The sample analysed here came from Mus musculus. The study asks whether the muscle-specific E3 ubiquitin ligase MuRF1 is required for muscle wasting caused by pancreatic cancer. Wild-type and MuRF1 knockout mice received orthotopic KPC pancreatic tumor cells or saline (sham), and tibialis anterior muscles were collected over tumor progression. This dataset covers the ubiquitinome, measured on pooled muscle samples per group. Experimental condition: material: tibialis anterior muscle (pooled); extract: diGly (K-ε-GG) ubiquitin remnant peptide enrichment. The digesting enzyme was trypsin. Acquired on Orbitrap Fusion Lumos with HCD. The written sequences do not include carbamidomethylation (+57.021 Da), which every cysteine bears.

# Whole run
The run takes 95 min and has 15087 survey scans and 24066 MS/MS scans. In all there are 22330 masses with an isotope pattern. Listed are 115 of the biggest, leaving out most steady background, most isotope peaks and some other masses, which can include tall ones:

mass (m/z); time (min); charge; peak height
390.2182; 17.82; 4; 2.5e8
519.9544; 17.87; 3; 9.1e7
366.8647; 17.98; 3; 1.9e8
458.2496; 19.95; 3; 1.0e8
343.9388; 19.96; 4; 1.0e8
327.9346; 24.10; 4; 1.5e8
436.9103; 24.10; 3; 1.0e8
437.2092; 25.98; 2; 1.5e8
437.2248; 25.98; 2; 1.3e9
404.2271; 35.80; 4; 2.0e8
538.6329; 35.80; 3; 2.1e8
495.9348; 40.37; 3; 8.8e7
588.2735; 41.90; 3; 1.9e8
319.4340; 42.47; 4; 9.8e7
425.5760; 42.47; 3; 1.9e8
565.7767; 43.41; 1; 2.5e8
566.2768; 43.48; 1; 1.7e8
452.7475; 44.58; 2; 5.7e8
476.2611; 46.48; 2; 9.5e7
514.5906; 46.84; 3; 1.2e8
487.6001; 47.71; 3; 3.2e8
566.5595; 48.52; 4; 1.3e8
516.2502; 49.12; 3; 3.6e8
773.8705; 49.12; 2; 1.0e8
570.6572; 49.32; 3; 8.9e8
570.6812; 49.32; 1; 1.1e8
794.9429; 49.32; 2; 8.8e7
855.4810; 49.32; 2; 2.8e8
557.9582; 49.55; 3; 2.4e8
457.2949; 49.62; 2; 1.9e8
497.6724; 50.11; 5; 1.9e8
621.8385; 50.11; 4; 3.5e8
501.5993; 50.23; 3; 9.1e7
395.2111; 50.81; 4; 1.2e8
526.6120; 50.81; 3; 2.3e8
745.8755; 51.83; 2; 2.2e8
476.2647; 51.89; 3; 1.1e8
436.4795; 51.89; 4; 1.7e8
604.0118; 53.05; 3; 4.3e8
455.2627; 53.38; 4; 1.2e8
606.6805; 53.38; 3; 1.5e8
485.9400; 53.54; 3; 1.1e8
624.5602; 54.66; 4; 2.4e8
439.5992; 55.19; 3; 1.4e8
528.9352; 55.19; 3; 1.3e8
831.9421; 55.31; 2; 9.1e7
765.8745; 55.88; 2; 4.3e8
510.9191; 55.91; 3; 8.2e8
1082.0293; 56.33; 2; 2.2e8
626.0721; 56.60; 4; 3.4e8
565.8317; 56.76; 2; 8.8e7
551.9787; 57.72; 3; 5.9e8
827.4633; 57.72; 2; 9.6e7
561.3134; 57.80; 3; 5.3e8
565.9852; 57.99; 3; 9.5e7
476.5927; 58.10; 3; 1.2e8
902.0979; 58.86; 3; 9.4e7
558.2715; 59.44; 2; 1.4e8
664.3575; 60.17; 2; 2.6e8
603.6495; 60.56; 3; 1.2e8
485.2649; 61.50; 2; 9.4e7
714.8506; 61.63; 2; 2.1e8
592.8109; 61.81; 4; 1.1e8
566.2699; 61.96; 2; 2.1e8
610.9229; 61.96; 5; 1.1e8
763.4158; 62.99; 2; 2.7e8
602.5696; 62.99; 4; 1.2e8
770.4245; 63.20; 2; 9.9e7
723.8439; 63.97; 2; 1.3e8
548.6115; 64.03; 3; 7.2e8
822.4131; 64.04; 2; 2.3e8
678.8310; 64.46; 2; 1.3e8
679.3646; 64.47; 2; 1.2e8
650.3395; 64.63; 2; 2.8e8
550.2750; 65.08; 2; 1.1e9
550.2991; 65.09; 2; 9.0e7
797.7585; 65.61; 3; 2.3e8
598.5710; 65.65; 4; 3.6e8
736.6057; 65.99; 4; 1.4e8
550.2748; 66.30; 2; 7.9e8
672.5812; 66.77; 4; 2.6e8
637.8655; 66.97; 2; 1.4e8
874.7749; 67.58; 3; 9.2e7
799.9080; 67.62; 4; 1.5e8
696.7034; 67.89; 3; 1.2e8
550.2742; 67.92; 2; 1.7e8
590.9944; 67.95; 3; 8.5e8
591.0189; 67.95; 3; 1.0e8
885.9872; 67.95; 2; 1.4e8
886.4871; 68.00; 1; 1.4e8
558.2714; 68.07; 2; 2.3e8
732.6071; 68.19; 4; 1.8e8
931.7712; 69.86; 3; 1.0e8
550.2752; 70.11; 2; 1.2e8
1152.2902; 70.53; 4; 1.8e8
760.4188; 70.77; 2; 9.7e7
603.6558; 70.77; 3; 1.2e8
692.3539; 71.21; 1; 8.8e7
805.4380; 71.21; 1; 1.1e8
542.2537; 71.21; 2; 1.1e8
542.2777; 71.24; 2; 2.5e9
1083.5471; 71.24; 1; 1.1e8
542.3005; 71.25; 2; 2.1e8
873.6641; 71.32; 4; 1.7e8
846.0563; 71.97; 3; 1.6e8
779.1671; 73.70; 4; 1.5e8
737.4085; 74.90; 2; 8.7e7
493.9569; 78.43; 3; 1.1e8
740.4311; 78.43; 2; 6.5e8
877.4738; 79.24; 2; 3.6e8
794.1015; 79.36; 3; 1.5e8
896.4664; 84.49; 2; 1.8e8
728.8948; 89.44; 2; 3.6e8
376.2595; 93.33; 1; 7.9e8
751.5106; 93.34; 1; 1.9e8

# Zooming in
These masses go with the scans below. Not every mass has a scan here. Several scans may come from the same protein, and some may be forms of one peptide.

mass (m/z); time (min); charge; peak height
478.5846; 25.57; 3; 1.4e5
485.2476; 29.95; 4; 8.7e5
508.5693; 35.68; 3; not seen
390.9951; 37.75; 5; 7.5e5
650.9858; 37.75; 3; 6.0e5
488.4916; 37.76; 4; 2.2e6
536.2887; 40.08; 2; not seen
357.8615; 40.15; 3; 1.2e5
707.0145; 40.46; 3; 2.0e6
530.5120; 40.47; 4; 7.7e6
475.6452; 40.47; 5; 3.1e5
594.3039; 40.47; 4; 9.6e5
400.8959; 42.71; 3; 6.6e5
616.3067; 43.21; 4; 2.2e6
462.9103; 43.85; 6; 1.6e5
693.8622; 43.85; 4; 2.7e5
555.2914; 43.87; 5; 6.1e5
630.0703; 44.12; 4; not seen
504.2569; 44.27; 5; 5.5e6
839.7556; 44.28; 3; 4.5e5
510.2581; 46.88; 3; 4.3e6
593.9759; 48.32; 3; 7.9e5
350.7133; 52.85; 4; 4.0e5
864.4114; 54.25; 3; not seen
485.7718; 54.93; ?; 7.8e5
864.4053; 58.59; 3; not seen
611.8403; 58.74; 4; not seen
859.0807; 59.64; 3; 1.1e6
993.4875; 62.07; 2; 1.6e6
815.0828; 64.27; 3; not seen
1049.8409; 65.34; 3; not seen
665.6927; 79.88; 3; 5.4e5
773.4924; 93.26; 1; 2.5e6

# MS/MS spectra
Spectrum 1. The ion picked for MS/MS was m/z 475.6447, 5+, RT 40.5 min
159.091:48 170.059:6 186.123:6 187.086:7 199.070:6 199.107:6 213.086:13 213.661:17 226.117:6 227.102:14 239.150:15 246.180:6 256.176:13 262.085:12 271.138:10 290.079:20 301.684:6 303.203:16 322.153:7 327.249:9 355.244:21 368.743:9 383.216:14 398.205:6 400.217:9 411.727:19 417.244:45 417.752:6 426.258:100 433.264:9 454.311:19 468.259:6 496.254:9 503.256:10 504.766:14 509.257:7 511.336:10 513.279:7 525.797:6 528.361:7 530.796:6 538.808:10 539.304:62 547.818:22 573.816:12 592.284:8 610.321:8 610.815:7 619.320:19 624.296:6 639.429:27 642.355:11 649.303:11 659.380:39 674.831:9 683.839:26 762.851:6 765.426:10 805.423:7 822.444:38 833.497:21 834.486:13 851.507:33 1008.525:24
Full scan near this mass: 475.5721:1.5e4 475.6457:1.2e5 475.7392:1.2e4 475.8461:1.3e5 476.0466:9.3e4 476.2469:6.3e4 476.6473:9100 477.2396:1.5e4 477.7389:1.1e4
Suggested sequence: VRVVGKPDPECEWYK[GG]NGVK
Probability: 99%
Source protein: Titin (Ttn, A2ASS6)
Annotated peaks:
ion	m/z
W immonium	159.091
int(GK)	186.123
int(PE-CO)	199.107
int(PD)	213.086
int(PE)	227.102
b2-NH3	239.150
y2	246.180
b2	256.176
int(EC-CO)	262.085
int(NGV)	271.138
int(EC)	290.079
y3	303.203
a3	327.249
b3	355.244
b7++	368.743
int(GKPD)	398.205
y4-NH3	400.217
y6++	411.727
y4	417.244
b8++	426.258
b4	454.311
y7-NH3++	496.254
y7++	504.766
b5	511.336
int(K[GG]NGV)	513.279
b10-NH3++	530.796
b10++	539.304
int(WYK[GG])	592.284
b11++	619.320
b6	639.429
y5-NH3	642.355
y9++	649.303
y5	659.380
b12-H2O++	674.831
b12++	683.839
y6-NH3	805.423
y6	822.444
b8-H2O	833.497
b8-NH3	834.486
b8	851.507
y7	1008.525

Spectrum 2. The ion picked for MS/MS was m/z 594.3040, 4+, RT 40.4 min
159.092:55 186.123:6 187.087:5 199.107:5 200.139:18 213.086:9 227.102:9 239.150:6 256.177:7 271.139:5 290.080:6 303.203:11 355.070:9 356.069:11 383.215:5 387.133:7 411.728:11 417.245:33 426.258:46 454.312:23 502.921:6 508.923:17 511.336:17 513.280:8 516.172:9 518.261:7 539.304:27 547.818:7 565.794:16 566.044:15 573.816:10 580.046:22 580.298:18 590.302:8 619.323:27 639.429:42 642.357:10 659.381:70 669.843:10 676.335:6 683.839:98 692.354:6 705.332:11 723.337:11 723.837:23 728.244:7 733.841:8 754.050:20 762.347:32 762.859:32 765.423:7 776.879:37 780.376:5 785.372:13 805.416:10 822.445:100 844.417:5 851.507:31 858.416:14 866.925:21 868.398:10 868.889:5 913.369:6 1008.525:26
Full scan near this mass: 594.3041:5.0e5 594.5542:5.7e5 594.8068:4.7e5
The same neutral mass as scan 1, at another charge and at about the same time. The peaks in common include scan 1's b11++, b12++, y3, y4, y5, y6, y6++ and y7.
Suggested sequence: VRVVGKPDPECEWYK[GG]NGVK
Probability: 85%
Alternatives: VRVVGKPDPECEWYKNGVK[GG] (confidence 15%)
The fragments leave the site open.
Source protein: Titin (Ttn, A2ASS6)
Annotated peaks (top candidate):
ion	m/z
W immonium	159.092
int(GK)	186.123
int(PE-CO)	199.107
int(PD)	213.086
int(PE)	227.102
b2-NH3	239.150
b2	256.177
int(NGV)	271.139
int(EC)	290.080
y3	303.203
int(PEC)	387.133
y6++	411.728
y4	417.245
b8++	426.258
b4	454.312
b5	511.336
int(K[GG]NGV)	513.280
int(PECE)	516.172
b13+++	518.261
b10++	539.304
b11++	619.323
b6	639.429
y5-NH3	642.357
y5	659.381
b12++	683.839
y11++	762.347
b13++	776.879
y6-NH3	805.416
y6	822.445
b8	851.507
b14++	858.416
y13++	868.398
y7	1008.525

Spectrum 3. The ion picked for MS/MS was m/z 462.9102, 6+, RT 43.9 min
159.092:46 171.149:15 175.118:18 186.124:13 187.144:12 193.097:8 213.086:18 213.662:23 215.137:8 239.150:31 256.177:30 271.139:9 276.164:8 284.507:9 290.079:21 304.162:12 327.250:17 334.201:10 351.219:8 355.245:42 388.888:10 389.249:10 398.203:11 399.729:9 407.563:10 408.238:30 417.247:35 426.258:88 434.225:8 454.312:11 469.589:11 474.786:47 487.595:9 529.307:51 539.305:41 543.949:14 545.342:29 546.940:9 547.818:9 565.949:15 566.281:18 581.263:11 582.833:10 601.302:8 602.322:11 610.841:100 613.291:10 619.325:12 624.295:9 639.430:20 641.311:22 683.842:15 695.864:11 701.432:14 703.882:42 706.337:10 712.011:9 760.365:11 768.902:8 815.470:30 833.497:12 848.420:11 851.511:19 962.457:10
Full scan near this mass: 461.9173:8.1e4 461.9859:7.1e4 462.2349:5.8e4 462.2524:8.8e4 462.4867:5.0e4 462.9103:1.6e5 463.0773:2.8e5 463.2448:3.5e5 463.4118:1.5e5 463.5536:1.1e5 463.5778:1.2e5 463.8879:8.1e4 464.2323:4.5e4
Compared with scan 1, this peptide measures about 398.23 Da heavier. Recurring here: scan 1's b3, b4, b6, b8, b8++, b10++, b11++ and b12++. Moved by the same mass, divided by the ion's charge: that scan's y3 to 701.432 (y6 here), y4 to 815.470 (y7 here), y6++ to 610.841 (y9++ here), y7++ to 703.882 (y10++ here), y9++ to 848.420 (y12++ here).
Suggested sequence: VRVVGKPDPECEWYK[GG]NGVKIER
Probability: 99%
Source protein: Titin (Ttn, A2ASS6)
Annotated peaks:
ion	m/z
W immonium	159.092
y1	175.118
int(GK)	186.124
int(PD)	213.086
b2-NH3	239.150
b2	256.177
int(NGV)	271.139
b8+++	284.507
int(EC)	290.079
y2	304.162
a3	327.250
y6++	351.219
b3	355.245
int(GKPD)	398.203
y7-NH3++	399.729
y9+++	407.563
y7++	408.238
y3	417.247
b8++	426.258
b4	454.312
y10+++	469.589
b9++	474.786
y8++	529.307
b10++	539.305
y4	545.342
y12+++	565.949
y12+++ M+1	566.281
y9-NH3++	602.322
y9++	610.841
b11++	619.325
b6	639.430
y14+++	641.311
b12++	683.842
y6	701.432
y10++	703.882
y16+++	712.011
y7	815.470
b8-H2O	833.497
y12++	848.420
b8	851.511

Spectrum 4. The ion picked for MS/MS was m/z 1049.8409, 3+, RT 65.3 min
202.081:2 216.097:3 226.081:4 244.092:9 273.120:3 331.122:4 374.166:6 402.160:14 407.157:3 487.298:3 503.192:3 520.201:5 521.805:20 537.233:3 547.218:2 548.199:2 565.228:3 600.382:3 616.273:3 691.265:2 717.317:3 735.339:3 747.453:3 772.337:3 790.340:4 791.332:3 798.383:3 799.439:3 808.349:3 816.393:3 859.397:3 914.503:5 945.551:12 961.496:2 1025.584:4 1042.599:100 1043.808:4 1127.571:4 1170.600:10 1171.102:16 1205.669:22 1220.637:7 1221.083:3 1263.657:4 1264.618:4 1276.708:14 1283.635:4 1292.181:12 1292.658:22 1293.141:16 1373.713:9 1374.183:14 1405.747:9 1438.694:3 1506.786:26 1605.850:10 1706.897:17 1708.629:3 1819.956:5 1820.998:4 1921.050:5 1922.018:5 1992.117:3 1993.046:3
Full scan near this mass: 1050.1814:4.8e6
Suggested sequence: ASNEYGSVSCTATLTVTEAYPPTFLSRPK
Probability: 90%
Source protein: Titin (Ttn, A2ASS6)
Annotated peaks:
ion	m/z
int(SN)	202.081
int(NE-CO)	216.097
int(NE-H2O)	226.081
int(NE)	244.092
b3	273.120
a4	374.166
b4	402.160
int(NEY)	407.157
y4	487.298
y9++	521.805
a5	537.233
b5-H2O	547.218
b5-NH3	548.199
b5	565.228
y5	600.382
b7-H2O	691.265
y6	747.453
b8-H2O	790.340
b8-NH3	791.332
b8	808.349
y8	945.551
y9-NH3	1025.584
y9	1042.599
y21++	1170.600
y21++ M+1	1171.102
y10	1205.669
y23++	1263.657
y11	1276.708
y24-NH3++	1283.635
y24++	1292.181
y25++	1373.713
y12	1405.747
y13	1506.786
y14	1605.850
y15	1706.897
y17	1921.050
y18	1992.117

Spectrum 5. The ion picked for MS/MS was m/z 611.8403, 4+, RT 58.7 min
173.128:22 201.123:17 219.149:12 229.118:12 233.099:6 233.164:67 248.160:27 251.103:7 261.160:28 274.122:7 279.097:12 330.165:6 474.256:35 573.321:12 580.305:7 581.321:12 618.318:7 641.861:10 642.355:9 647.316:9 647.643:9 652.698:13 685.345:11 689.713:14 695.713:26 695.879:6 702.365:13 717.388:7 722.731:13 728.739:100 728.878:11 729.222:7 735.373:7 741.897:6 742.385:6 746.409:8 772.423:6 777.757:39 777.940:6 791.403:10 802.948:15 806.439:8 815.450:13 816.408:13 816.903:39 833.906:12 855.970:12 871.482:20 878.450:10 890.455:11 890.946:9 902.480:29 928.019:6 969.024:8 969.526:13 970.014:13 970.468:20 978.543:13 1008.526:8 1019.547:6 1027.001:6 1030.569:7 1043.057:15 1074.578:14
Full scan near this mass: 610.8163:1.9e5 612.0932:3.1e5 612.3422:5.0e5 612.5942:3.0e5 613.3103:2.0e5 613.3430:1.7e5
Suggested sequence: LFVETLHITKTMKSIEVPETK
Probability: 99%
Source protein: Titin (Ttn, A2ASS6)
Annotated peaks:
ion	m/z
int(SI-CO)	173.128
int(SI)	201.123
y4-NH3++	229.118
a2	233.164
y2	248.160
b2	261.160
int(VET)	330.165
y4	474.256
y5	573.321
y10++	581.321
y17+++	652.698
y6-NH3	685.345
y18+++	695.713
y12++	695.879
y6	702.365
y19+++	728.739
y13++	746.409
y20+++	777.757
y14++	802.948
b14-H2O++	806.439
y7	815.450
y15++	871.482
y8	902.480
y16++	928.019
y17-H2O++	969.526
y17++	978.543
y9	1030.569
y18++	1043.057

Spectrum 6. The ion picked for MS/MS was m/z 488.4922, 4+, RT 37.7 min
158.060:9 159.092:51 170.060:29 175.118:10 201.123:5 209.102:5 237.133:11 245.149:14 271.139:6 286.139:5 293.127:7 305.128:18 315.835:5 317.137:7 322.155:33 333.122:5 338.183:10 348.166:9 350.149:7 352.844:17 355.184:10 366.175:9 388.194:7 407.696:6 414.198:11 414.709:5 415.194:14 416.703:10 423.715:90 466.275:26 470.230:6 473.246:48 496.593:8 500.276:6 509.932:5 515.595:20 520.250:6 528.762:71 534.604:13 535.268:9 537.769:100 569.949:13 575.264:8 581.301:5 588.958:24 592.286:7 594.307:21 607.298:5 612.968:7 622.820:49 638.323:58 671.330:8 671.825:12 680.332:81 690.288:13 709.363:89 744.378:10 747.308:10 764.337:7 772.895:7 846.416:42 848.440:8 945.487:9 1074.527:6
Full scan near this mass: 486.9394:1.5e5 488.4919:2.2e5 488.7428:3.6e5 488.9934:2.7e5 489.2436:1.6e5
Suggested sequence: WYK[GG]DGIEVHAGDKYR
Probability: 99%
Source protein: Titin (Ttn, A2ASS6)
Annotated peaks:
ion	m/z
W immonium	159.092
y1	175.118
int(HA)	209.102
int(VH)	237.133
int(DGI)	286.139
y8+++	315.835
a2	322.155
y2	338.183
int(EVH-H2O)	348.166
b2	350.149
y6++	355.184
int(EVH)	366.175
y7-H2O++	414.709
int(K[GG]DG)	415.194
y7++	423.715
y3	466.275
y8++	473.246
y9-H2O++	528.762
y13+++	534.604
y9++	537.769
b3-NH3	575.264
y4	581.301
y14+++	588.958
b3	592.286
y10++	594.307
y11++	622.820
y5	638.323
y12-H2O++	671.330
y12-NH3++	671.825
y12++	680.332
b4-NH3	690.288
y6	709.363
b5-NH3	747.308
b5	764.337
y7	846.416
y8	945.487
y9	1074.527

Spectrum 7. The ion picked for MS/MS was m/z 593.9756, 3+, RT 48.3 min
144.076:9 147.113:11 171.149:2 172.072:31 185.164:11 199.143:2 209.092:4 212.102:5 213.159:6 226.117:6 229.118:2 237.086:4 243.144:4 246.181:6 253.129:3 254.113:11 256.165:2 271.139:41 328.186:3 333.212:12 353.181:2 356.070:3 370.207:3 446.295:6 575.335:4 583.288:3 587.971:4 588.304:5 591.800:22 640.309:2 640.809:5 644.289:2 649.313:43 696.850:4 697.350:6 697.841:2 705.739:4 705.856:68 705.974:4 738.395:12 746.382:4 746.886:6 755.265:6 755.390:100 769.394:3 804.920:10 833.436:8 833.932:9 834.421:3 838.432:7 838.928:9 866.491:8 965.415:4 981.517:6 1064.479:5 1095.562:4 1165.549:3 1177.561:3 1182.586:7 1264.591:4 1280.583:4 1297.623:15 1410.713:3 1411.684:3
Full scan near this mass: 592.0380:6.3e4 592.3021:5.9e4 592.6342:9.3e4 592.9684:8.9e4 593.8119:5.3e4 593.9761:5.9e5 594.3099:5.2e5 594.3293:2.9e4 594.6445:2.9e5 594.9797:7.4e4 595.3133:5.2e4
Suggested sequence: NGVVLDSNDKYEISVK
Probability: 99%
Source protein: Titin (Ttn, A2ASS6)
Annotated peaks:
ion	m/z
a2	144.076
y1	147.113
int(VV-CO)	171.149
b2	172.072
int(VL-CO)	185.164
int(VV)	199.143
int(VL)	213.159
int(LD)	229.118
a3	243.144
y2	246.181
b3-H2O	253.129
b3-NH3	254.113
int(GVV)	256.165
b3	271.139
int(VLD)	328.186
y3	333.212
b4-NH3	353.181
b4	370.207
y4	446.295
y5	575.335
y10-NH3++	583.288
precursor-H2O+++	587.971
precursor-NH3+++	588.304
y10++	591.800
y11-H2O++	640.309
y11-NH3++	640.809
y11++	649.313
y12-H2O++	696.850
y12-NH3++	697.350
y12++	705.856
y6	738.395
y13-H2O++	746.382
y13-NH3++	746.886
y13++	755.390
y14++	804.920
y15++	833.436
y15++ M+1	833.932
y7	866.491
y8	981.517
y9	1095.562
y10	1182.586
y11-NH3	1280.583
y11	1297.623
y12	1410.713

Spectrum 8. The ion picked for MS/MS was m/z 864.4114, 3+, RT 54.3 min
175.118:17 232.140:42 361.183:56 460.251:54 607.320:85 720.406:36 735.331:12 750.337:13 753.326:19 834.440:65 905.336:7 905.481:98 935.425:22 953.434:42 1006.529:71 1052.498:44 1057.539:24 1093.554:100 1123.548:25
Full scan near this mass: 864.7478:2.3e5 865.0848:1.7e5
Suggested sequence: MSDAGKYTVVAGGNM[Oxidation]STANLFVEGR
Probability: 99%
Source protein: Titin (Ttn, A2ASS6)
Annotated peaks:
ion	m/z
y1	175.118
y2	232.140
y3	361.183
y4	460.251
y5	607.320
y6	720.406
b7	753.326
y7	834.440
y8	905.481
b9-H2O	935.425
b9	953.434
y9	1006.529
b10	1052.498
y10	1093.554
b11	1123.548

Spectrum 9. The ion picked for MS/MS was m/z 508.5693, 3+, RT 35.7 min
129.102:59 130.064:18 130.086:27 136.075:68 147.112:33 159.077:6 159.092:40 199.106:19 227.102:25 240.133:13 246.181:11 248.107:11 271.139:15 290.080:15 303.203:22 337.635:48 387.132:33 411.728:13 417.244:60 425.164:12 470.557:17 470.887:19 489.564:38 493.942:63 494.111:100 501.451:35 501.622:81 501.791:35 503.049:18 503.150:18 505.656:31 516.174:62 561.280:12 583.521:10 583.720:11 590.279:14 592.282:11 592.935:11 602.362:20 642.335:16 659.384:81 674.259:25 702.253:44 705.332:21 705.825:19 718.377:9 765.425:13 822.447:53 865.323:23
Against scan 2, the neutral mass is about 850.50 Da lighter. Recurring here: scan 2's y3, y4, y5, y6 and y6++.
Suggested sequence: PECEWYK[GG]NGVK
Probability: 99%
Source protein: Titin (Ttn, A2ASS6)
Annotated peaks:
ion	m/z
y1-H2O	129.102
y1-NH3	130.086
Y immonium	136.075
y1	147.112
W immonium	159.092
a2	199.106
b2	227.102
y2	246.181
int(NGV)	271.139
int(EC)	290.080
y3	303.203
b3	387.132
y6++	411.728
y4	417.244
b4	516.174
y5	659.384
a5	674.259
b5	702.253
y6	822.447
b6	865.323

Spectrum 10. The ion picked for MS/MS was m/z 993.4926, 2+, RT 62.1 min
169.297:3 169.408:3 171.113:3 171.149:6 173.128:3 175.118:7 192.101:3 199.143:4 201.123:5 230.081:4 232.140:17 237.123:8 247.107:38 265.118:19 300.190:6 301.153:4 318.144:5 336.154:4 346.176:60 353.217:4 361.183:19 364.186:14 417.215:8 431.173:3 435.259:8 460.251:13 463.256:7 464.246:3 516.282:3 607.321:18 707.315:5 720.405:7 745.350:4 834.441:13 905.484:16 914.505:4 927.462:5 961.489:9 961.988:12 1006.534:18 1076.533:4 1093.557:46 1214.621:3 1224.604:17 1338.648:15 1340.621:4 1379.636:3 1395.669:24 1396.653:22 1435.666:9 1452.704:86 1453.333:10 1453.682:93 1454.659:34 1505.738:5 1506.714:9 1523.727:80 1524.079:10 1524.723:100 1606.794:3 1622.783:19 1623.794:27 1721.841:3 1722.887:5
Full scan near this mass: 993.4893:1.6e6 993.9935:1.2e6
Against scan 8, the neutral mass is about 605.24 Da lighter. Recurring here: that scan's y3, y4, y5, y6, y7, y8, y9 and y10.
Suggested sequence: YTVVAGGNMSTANLFVEGR
Probability: 99%
Source protein: Titin (Ttn, A2ASS6)
Annotated peaks:
ion	m/z
int(VA)	171.113
int(VV-CO)	171.149
int(TV-CO)	173.128
y1	175.118
int(VV)	199.143
int(TV)	201.123
y2	232.140
a2	237.123
b2-H2O	247.107
b2	265.118
int(TVV)	300.190
b3-H2O	346.176
y3	361.183
b3	364.186
a4	435.259
y4	460.251
b4	463.256
b5-H2O	516.282
y5	607.321
y6	720.405
b8-NH3	745.350
y7	834.441
y8	905.484
y9	1006.534
y10-NH3	1076.533
y10	1093.557
y11	1224.604
y12	1338.648
y13	1395.669
y14-NH3	1435.666
y14	1452.704
y15-NH3	1506.714
y15	1523.727
y15 M+1	1524.723
y16	1622.783
y16 M+1	1623.794
y17	1721.841

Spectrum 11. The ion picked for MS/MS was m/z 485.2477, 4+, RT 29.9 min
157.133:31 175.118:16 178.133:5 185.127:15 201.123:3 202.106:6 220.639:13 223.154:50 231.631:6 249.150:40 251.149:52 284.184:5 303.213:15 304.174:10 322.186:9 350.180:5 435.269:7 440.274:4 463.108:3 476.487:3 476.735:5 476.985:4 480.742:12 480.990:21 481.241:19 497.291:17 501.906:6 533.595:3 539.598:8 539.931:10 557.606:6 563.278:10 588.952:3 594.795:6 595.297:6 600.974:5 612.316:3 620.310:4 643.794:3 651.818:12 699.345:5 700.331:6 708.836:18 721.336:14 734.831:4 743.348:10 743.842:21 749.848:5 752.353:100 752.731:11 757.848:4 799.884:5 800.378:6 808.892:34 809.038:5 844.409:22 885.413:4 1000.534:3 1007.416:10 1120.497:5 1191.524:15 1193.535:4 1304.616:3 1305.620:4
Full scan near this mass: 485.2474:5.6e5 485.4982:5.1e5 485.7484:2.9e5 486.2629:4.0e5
Suggested sequence: HLALSNNFRGESDGHKR
Probability: 99%
Source protein: Titin (Ttn, A2ASS6)
Annotated peaks:
ion	m/z
int(LA-CO)	157.133
y1	175.118
int(LA)	185.127
int(LS)	201.123
y3++	220.639
a2	223.154
y4++	249.150
b2	251.149
y2	303.213
b3-H2O	304.174
b3	322.186
y6++	350.180
b4	435.269
y3	440.274
precursor-H2O++++	480.742
precursor-NH3++++	480.990
precursor-NH3++++ M+1	481.241
y4	497.291
y13+++	501.906
y14+++	539.598
y14+++ M+1	539.931
y15+++	563.278
y10++	594.795
y5-NH3	595.297
y16+++	600.974
y5	612.316
b11++	620.310
y11++	651.818
y6	699.345
y12-NH3++	700.331
y12++	708.836
b13++	721.336
y13-H2O++	743.348
y13-NH3++	743.842
b14++	749.848
y13++	752.353
y14-H2O++	799.884
y14-NH3++	800.378
y14++	808.892
y15++	844.409
y8	885.413

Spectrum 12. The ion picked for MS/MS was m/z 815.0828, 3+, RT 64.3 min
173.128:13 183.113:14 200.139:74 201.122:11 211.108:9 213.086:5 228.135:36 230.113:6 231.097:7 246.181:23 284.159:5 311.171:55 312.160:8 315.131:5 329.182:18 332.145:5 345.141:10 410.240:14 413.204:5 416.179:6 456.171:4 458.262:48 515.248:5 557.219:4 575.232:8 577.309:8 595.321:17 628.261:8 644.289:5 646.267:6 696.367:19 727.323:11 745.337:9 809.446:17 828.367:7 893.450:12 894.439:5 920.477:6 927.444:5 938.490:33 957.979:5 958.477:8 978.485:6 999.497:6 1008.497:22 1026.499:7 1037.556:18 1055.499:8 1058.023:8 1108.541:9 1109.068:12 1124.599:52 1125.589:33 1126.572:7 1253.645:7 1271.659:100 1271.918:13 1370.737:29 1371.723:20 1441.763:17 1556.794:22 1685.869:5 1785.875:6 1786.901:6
Suggested sequence: NLTVTETQDAVFSVELTHPDVK
Probability: 99%
Source protein: Titin (Ttn, A2ASS6)
Annotated peaks:
ion	m/z
int(TV-CO)	173.128
int(TV-H2O)	183.113
a2	200.139
int(TV)	201.122
b2-NH3	211.108
int(PD)	213.086
b2	228.135
int(TQ)	230.113
int(TE)	231.097
y2	246.181
b3-H2O	311.171
b3-NH3	312.160
int(QDA)	315.131
b3	329.182
int(TET)	332.145
int(TQD)	345.141
b4-H2O	410.240
int(TQDA)	416.179
y4	458.262
y5-H2O	577.309
y5	595.321
y6	696.367
y7	809.446
y16++	893.450
y8-H2O	920.477
y8	938.490
y17++	957.979
y17++ M+1	958.477
y18-H2O++	999.497
y18++	1008.497
y9	1037.556
b10-H2O	1055.499
y19++	1058.023
y20++	1108.541
y10	1124.599
y11-H2O	1253.645
y11	1271.659
y12	1370.737
y13	1441.763
y14	1556.794
y16	1785.875

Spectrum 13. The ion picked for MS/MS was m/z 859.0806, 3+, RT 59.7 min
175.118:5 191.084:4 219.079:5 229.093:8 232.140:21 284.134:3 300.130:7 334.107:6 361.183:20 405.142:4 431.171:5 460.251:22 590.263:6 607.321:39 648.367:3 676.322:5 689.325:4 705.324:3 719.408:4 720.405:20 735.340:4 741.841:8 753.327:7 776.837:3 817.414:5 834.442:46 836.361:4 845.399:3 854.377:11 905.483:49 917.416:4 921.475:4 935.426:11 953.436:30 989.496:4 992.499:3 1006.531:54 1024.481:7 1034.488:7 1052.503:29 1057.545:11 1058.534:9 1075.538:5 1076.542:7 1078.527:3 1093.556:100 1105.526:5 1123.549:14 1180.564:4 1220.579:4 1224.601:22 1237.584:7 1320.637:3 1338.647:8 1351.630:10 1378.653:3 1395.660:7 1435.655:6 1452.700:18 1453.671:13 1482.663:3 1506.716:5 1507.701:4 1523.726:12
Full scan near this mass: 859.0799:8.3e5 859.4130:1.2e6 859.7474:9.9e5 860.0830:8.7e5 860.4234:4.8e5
Relative to scan 8, the neutral mass is about 15.99 Da lighter. Recurring here: that scan's y3, y4, y5, y6, y7, y8, y9 and y10.
Suggested sequence: MSDAGKYTVVAGGNMSTANLFVEGR
Probability: 99%
Source protein: Titin (Ttn, A2ASS6)
Annotated peaks:
ion	m/z
y1	175.118
a2	191.084
b2	219.079
int(GGN)	229.093
y2	232.140
int(AGGN)	300.130
b3	334.107
y3	361.183
b4	405.142
y4	460.251
b6	590.263
y5	607.321
b14++	676.322
y13-H2O++	689.325
y6	720.405
b15++	741.841
b7	753.327
b16-NH3++	776.837
y7-NH3	817.414
y7	834.442
b8-H2O	836.361
b8	854.377
y8	905.483
b9-H2O	935.426
b9	953.436
y9-NH3	989.496
y9	1006.531
b10-H2O	1034.488
b10	1052.503
y20++	1057.545
y10-H2O	1075.538
y10-NH3	1076.542
y10	1093.556
b11-H2O	1105.526
b11	1123.549
b12	1180.564
b13-NH3	1220.579
y11	1224.601
b13	1237.584
y12-H2O	1320.637
y12	1338.647
b14	1351.630
y13-NH3	1378.653
y13	1395.660
y14-NH3	1435.655
y14	1452.700
b15	1482.663
y15-NH3	1506.716
y15	1523.726

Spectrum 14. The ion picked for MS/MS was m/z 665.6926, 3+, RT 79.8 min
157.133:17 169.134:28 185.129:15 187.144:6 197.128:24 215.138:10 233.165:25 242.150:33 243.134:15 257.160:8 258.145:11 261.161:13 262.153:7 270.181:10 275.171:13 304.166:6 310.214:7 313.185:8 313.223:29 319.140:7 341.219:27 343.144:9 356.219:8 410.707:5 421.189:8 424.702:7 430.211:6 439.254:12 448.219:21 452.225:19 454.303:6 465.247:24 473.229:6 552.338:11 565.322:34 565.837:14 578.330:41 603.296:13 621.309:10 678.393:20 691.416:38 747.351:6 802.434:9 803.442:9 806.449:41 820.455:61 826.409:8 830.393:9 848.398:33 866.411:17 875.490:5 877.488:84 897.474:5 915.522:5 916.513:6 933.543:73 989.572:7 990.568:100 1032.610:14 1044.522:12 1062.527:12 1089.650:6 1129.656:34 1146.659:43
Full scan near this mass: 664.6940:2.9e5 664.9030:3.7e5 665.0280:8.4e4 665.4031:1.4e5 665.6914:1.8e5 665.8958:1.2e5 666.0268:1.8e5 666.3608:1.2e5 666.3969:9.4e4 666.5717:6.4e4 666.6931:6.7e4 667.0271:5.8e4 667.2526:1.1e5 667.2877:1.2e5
Suggested sequence: FLCTVSGTPVIEIIW[Trp->Kynurenin]QK
Probability: 90%
Source protein: Titin (Ttn, A2ASS6)
Annotated peaks:
ion	m/z
int(PV-CO)	169.134
int(PV)	197.128
int(IE-CO)	215.138
a2	233.165
int(IE)	243.134
y2-H2O	257.160
y2-NH3	258.145
b2	261.161
y2	275.171
int(IW[Trp->Kynurenin])	304.166
int(PVI)	310.214
int(W[Trp->Kynurenin]Q)	319.140
int(IEI)	356.219
b3	421.189
int(PVIE)	439.254
y3-NH3	448.219
y3	465.247
int(PVIEI)	552.338
y4	578.330
b5-H2O	603.296
b5	621.309
y5	691.416
b7-H2O	747.351
y6	820.455
b8-H2O	848.398
b8	866.411
y7-H2O	915.522
y7-NH3	916.513
y7	933.543
y8	1032.610
b10-H2O	1044.522
b10	1062.527
y9	1129.656

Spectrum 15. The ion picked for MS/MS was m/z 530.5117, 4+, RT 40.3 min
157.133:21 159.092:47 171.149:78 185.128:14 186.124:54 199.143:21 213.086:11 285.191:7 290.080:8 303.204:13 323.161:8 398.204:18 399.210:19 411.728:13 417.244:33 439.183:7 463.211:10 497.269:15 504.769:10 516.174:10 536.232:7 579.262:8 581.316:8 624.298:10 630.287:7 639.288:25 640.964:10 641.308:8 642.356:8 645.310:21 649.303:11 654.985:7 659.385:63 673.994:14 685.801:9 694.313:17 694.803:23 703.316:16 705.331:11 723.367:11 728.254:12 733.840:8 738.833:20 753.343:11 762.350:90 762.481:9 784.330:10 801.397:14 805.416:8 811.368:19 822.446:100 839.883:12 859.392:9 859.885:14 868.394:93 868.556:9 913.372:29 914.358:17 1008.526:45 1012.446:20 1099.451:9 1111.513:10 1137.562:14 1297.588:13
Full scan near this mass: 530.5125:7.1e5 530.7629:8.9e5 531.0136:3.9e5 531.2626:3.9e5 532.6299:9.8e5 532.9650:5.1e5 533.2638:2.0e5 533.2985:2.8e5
Against scan 2, the neutral mass is about 255.17 Da lighter. Recurring here: that scan's y3, y4, y5, y7, y11++ and y13++. Moved by the same mass, divided by the ion's charge: that scan's b4 to 199.143 (b2 here), b10++ to 411.728 (b8++ here), b13++ to 649.303 (b11++ here).
Suggested sequence: VVGKPDPECEWYK[GG]NGVK
Probability: 99%
Source protein: Titin (Ttn, A2ASS6)
Annotated peaks:
ion	m/z
W immonium	159.092
a2	171.149
int(GK)	186.124
b2	199.143
int(PD)	213.086
y3-H2O	285.191
int(EC)	290.080
y3	303.204
int(GKPD)	398.204
b8++	411.728
y4	417.244
int(PDPE)	439.183
y7++	504.769
int(PECE)	516.174
y13+++	579.262
y15+++	640.964
y5-NH3	642.356
b11++	649.303
y5	659.385
y16+++	673.994
int(PDPECE)	728.254
y11-H2O++	753.343
y11++	762.350
b8-NH3	805.416
b8	822.446
y13-H2O++	859.392
y13-NH3++	859.885
y13++	868.394
y7	1008.526
b10	1111.513
y8	1137.562
b11	1297.588

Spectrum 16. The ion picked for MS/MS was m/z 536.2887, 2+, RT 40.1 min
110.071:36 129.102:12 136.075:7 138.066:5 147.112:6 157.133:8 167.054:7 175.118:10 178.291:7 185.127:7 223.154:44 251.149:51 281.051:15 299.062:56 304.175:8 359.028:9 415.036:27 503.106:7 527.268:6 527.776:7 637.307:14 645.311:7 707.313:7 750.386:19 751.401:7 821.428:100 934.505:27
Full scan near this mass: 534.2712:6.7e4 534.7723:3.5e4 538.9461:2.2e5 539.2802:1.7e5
Suggested sequence: HLALSNNFR
Probability: 99%
Source protein: Titin (Ttn, A2ASS6)
Annotated peaks:
ion	m/z
H immonium	110.071
int(LA-CO)	157.133
y1	175.118
int(LA)	185.127
a2	223.154
b2	251.149
b3-H2O	304.175
precursor-NH3++	527.776
y5	637.307
b7	750.386
y7	821.428
y8	934.505

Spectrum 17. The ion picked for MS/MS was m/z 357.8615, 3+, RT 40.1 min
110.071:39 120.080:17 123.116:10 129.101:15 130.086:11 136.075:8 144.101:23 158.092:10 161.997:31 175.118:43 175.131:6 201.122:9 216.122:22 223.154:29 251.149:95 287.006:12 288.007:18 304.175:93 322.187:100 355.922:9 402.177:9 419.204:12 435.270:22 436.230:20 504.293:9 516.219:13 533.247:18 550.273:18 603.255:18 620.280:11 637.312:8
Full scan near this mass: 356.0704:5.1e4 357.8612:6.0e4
Compared with scan 11, the neutral mass is about 866.40 Da lighter. Recurring here: scan 11's b2, b3, b4 and y1.
Suggested sequence: HLALSNNFR
Probability: 99%
Source protein: Titin (Ttn, A2ASS6)
Annotated peaks:
ion	m/z
H immonium	110.071
F immonium	120.080
y1-NH3	158.092
y1	175.118
int(LS)	201.122
a2	223.154
b2	251.149
b3-H2O	304.175
b3	322.187
y3-NH3	419.204
b4	435.270
y3	436.230
b5-H2O	504.293
y4-NH3	533.247
y4	550.273
y5-NH3	620.280

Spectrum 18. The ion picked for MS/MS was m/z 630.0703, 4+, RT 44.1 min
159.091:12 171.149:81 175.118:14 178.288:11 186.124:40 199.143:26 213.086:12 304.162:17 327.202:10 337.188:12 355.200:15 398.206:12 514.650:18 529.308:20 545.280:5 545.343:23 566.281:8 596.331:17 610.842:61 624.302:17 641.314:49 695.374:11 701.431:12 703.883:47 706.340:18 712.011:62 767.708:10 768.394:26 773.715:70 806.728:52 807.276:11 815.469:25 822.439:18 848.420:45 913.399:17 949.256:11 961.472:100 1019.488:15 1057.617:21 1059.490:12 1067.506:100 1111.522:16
Compared with scan 3, the neutral mass is about 255.17 Da lighter. Recurring here: that scan's y6, y7, y8++, y9++, y10++, y12++, y14+++ and y16+++. Shifted by that mass: that scan's b4 to 199.143 (b2 here).
Suggested sequence: VVGKPDPECEWYK[GG]NGVKIER
Probability: 99%
Source protein: Titin (Ttn, A2ASS6)
Annotated peaks:
ion	m/z
W immonium	159.091
a2	171.149
y1	175.118
int(GK)	186.124
b2	199.143
int(PD)	213.086
y2	304.162
int(GKPD)	398.206
y8++	529.308
y4	545.343
y17++++	566.281
y9++	610.842
y14+++	641.314
y10-NH3++	695.374
y6	701.431
y10++	703.883
y16+++	712.011
y11++	768.394
y18+++	773.715
y19+++	806.728
y7	815.469
b8	822.439
y12++	848.420
y14++	961.472
y8	1057.617
y16++	1067.506
b10	1111.522

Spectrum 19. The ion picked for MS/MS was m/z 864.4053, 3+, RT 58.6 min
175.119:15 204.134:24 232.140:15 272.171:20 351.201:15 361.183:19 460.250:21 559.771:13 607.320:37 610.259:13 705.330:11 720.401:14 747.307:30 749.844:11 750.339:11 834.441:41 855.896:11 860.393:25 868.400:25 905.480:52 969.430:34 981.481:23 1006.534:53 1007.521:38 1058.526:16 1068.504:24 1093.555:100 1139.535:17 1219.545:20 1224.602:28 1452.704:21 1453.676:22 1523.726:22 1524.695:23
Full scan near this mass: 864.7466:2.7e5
The same precursor as scan 8, but 4 min later. A modification may sit on another residue here, which would move the fragments between the two sites. Recurring here: scan 8's y3, y4, y5, y6, y7, y8, y9 and y10.
Suggested sequence: M[Oxidation]SDAGKYTVVAGGNMSTANLFVEGR
Probability: 90%
Source protein: Titin (Ttn, A2ASS6)
Annotated peaks:
ion	m/z
y1	175.119
y2	232.140
y3	361.183
y4	460.250
y5	607.320
y6	720.401
b15++	749.844
b15++ M+1	750.339
y7	834.441
y8	905.480
b9	969.430
y9	1006.534
b10	1068.504
y10	1093.555
b11	1139.535
y11	1224.602
y14	1452.704
y15	1523.726

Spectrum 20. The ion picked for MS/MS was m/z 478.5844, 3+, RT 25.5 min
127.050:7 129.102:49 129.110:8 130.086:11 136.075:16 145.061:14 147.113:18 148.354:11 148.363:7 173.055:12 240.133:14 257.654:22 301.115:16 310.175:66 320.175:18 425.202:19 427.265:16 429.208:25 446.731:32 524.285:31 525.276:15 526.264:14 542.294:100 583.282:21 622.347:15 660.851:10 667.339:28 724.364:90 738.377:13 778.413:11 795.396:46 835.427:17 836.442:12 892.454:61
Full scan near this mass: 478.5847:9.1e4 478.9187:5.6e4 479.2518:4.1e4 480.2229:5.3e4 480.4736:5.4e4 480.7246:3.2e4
Suggested sequence: DGQKLPAGK[GG]DYK
Probability: 99%
Source protein: Titin (Ttn, A2ASS6)
Annotated peaks:
ion	m/z
y1-H2O	129.102
y1-NH3	130.086
Y immonium	136.075
a2	145.061
y1	147.113
b2	173.055
b3	301.115
y2	310.175
b6++	320.175
y3	425.202
int(GQKL)	427.265
b4	429.208
y7++	446.731
b5-H2O	524.285
b5	542.294
int(PAGK[GG]D)	583.282
y10-H2O++	622.347
y4	667.339
y5	724.364
y6	795.396
y7	892.454

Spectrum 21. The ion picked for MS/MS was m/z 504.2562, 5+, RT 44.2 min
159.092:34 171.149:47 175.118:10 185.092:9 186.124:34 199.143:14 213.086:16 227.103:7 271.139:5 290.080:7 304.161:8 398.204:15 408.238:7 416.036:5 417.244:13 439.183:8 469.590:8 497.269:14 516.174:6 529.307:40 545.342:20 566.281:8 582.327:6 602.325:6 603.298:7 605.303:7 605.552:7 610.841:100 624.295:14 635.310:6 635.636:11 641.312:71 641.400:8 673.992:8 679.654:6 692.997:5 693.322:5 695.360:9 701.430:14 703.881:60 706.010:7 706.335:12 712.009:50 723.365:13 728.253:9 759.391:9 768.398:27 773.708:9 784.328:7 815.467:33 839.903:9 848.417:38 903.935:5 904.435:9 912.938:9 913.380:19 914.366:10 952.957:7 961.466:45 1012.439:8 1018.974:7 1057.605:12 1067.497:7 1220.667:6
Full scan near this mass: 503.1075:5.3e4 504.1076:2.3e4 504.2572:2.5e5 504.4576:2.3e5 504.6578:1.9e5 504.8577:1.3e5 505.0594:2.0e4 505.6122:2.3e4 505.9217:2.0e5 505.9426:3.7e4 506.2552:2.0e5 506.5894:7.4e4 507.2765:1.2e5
The same neutral mass as scan 18, at another charge and at about the same time. The peaks in common include that scan's y10++, y11++, y12++, y14++, y14+++, y16++, y16+++ and y18+++.
Suggested sequence: VVGKPDPECEWYK[GG]NGVKIER
Probability: 99%
Source protein: Titin (Ttn, A2ASS6)
Annotated peaks:
ion	m/z
W immonium	159.092
a2	171.149
y1	175.118
int(PD-CO)	185.092
int(GK)	186.124
b2	199.143
int(PD)	213.086
int(PE)	227.103
int(NGV)	271.139
int(EC)	290.080
y2	304.161
int(GKPD)	398.204
y7++	408.238
y3	417.244
int(PDPE)	439.183
y10+++	469.590
int(PECE)	516.174
y8++	529.307
y4	545.342
y9-NH3++	602.325
y9++	610.841
y14+++	641.312
y15+++	679.654
y10-NH3++	695.360
y6	701.430
y10++	703.881
y16+++	712.009
int(PDPECE)	728.253
y11-H2O++	759.391
y11++	768.398
y18+++	773.708
y7	815.467
y12-NH3++	839.903
y12++	848.417
y13-H2O++	903.935
y13-NH3++	904.435
y13++	912.938
y14-NH3++	952.957
y14++	961.466
y15++	1018.974
y8	1057.605
y16++	1067.497
y9	1220.667

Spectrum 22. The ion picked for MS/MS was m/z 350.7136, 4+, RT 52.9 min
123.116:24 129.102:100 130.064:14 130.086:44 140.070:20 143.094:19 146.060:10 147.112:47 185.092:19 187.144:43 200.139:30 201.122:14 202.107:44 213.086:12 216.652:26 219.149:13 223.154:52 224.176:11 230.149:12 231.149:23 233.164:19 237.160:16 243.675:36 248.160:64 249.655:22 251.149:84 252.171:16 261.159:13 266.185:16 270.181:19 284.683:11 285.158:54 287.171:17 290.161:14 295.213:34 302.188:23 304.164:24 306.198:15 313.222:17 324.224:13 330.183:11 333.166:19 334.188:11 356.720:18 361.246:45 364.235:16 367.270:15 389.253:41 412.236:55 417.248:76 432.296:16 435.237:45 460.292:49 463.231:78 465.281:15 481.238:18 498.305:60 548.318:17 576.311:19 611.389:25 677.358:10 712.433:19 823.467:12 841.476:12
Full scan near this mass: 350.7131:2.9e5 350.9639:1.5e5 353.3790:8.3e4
Suggested sequence: AKLFVETLHITK
Probability: 99%
Source protein: Titin (Ttn, A2ASS6)
Annotated peaks:
ion	m/z
y1-H2O	129.102
y1-NH3	130.086
y1	147.112
b2	200.139
y2-H2O	230.149
y2	248.160
y4++	249.655
b3-H2O	295.213
y5++	306.198
b3	313.222
y6++	356.720
y3	361.246
int(LHI)	364.235
int(KLF)	389.253
y7-H2O++	412.236
a4	432.296
b4	460.292
int(TLHI)	465.281
int(ETLH)	481.238
y4	498.305
y5	611.389
y6	712.433
y7-H2O	823.467
y7	841.476

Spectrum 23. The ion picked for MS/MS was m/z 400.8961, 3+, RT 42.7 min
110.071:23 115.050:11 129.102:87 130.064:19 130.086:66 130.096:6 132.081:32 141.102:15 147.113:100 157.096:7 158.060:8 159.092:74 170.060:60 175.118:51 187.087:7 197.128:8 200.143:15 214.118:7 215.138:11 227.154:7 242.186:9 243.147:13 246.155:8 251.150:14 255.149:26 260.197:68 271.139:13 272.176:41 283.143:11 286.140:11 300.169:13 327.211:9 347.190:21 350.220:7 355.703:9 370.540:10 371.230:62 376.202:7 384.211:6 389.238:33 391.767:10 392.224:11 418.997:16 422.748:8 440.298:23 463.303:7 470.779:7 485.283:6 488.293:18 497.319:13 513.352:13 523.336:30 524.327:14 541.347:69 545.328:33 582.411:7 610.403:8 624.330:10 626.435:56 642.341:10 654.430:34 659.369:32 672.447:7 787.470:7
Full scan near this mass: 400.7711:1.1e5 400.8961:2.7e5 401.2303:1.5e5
Suggested sequence: WLK[GG]NGVEIK
Probability: 99%
Source protein: Titin (Ttn, A2ASS6)
Annotated peaks:
ion	m/z
y1-H2O	129.102
y1-NH3	130.086
y1	147.113
W immonium	159.092
y2-H2O	242.186
y2	260.197
int(NGV)	271.139
a2	272.176
int(GVE)	286.140
b2	300.169
y3-H2O	371.230
y3	389.238
y5	545.328
y6-NH3	642.341
y6	659.369
Probably mixed in: RGILTLK, 2+, precursor 400.77. Ions: b3 327.211, b4 440.298, b5 541.347, b6 654.430

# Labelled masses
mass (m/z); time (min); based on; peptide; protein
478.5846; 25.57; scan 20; DGQKLPAGK[GG]DYK; Ttn
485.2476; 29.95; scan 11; HLALSNNFRGESDGHKR; Ttn
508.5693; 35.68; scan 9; PECEWYK[GG]NGVK; Ttn
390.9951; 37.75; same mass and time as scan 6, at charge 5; WYK[GG]DGIEVHAGDKYR; Ttn
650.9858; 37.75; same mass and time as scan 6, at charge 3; WYK[GG]DGIEVHAGDKYR; Ttn
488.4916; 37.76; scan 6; WYK[GG]DGIEVHAGDKYR; Ttn
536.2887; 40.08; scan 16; HLALSNNFR; Ttn
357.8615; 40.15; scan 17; HLALSNNFR; Ttn
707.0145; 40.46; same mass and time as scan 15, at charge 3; VVGKPDPECEWYK[GG]NGVK; Ttn
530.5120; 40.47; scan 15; VVGKPDPECEWYK[GG]NGVK; Ttn
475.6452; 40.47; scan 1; VRVVGKPDPECEWYK[GG]NGVK; Ttn
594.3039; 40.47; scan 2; VRVVGKPDPECEWYK[GG]NGVK (site uncertain); Ttn
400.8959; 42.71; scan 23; WLK[GG]NGVEIK; Ttn
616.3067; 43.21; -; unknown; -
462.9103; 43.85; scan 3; VRVVGKPDPECEWYK[GG]NGVKIER; Ttn
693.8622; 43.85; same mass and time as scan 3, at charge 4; VRVVGKPDPECEWYK[GG]NGVKIER; Ttn
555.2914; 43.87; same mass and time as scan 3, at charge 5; VRVVGKPDPECEWYK[GG]NGVKIER; Ttn
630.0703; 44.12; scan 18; VVGKPDPECEWYK[GG]NGVKIER; Ttn
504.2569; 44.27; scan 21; VVGKPDPECEWYK[GG]NGVKIER; Ttn
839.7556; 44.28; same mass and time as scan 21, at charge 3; VVGKPDPECEWYK[GG]NGVKIER; Ttn
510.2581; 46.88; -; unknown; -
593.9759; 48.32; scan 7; NGVVLDSNDKYEISVK; Ttn
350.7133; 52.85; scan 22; AKLFVETLHITK; Ttn
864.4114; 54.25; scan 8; MSDAGKYTVVAGGNM[Oxidation]STANLFVEGR; Ttn
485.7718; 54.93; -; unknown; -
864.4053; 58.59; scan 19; M[Oxidation]SDAGKYTVVAGGNMSTANLFVEGR; Ttn
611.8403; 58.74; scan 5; LFVETLHITKTMKSIEVPETK; Ttn
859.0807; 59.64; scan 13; MSDAGKYTVVAGGNMSTANLFVEGR; Ttn
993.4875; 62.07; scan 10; YTVVAGGNMSTANLFVEGR; Ttn
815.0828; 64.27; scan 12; NLTVTETQDAVFSVELTHPDVK; Ttn
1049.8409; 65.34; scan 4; ASNEYGSVSCTATLTVTEAYPPTFLSRPK; Ttn
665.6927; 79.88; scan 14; FLCTVSGTPVIEIIW[Trp->Kynurenin]QK; Ttn
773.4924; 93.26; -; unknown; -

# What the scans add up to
- Scans 1, 2, 3, 4, 5, 6, 7, 8, 9, 10, 11, 12, 13, 14, 15, 16, 17, 18, 19, 20, 21, 22 and 23: 18 peptides of Titin (Ttn, A2ASS6). These scans cover residues 2105-2126, 2213-2227, 2664-2680, 2721-2742, 2749-2764, 2881-2903, 3007-3015, 3127-3151, 4418-4446, 4458-4474 and 4568-4579 of its 35213 residues.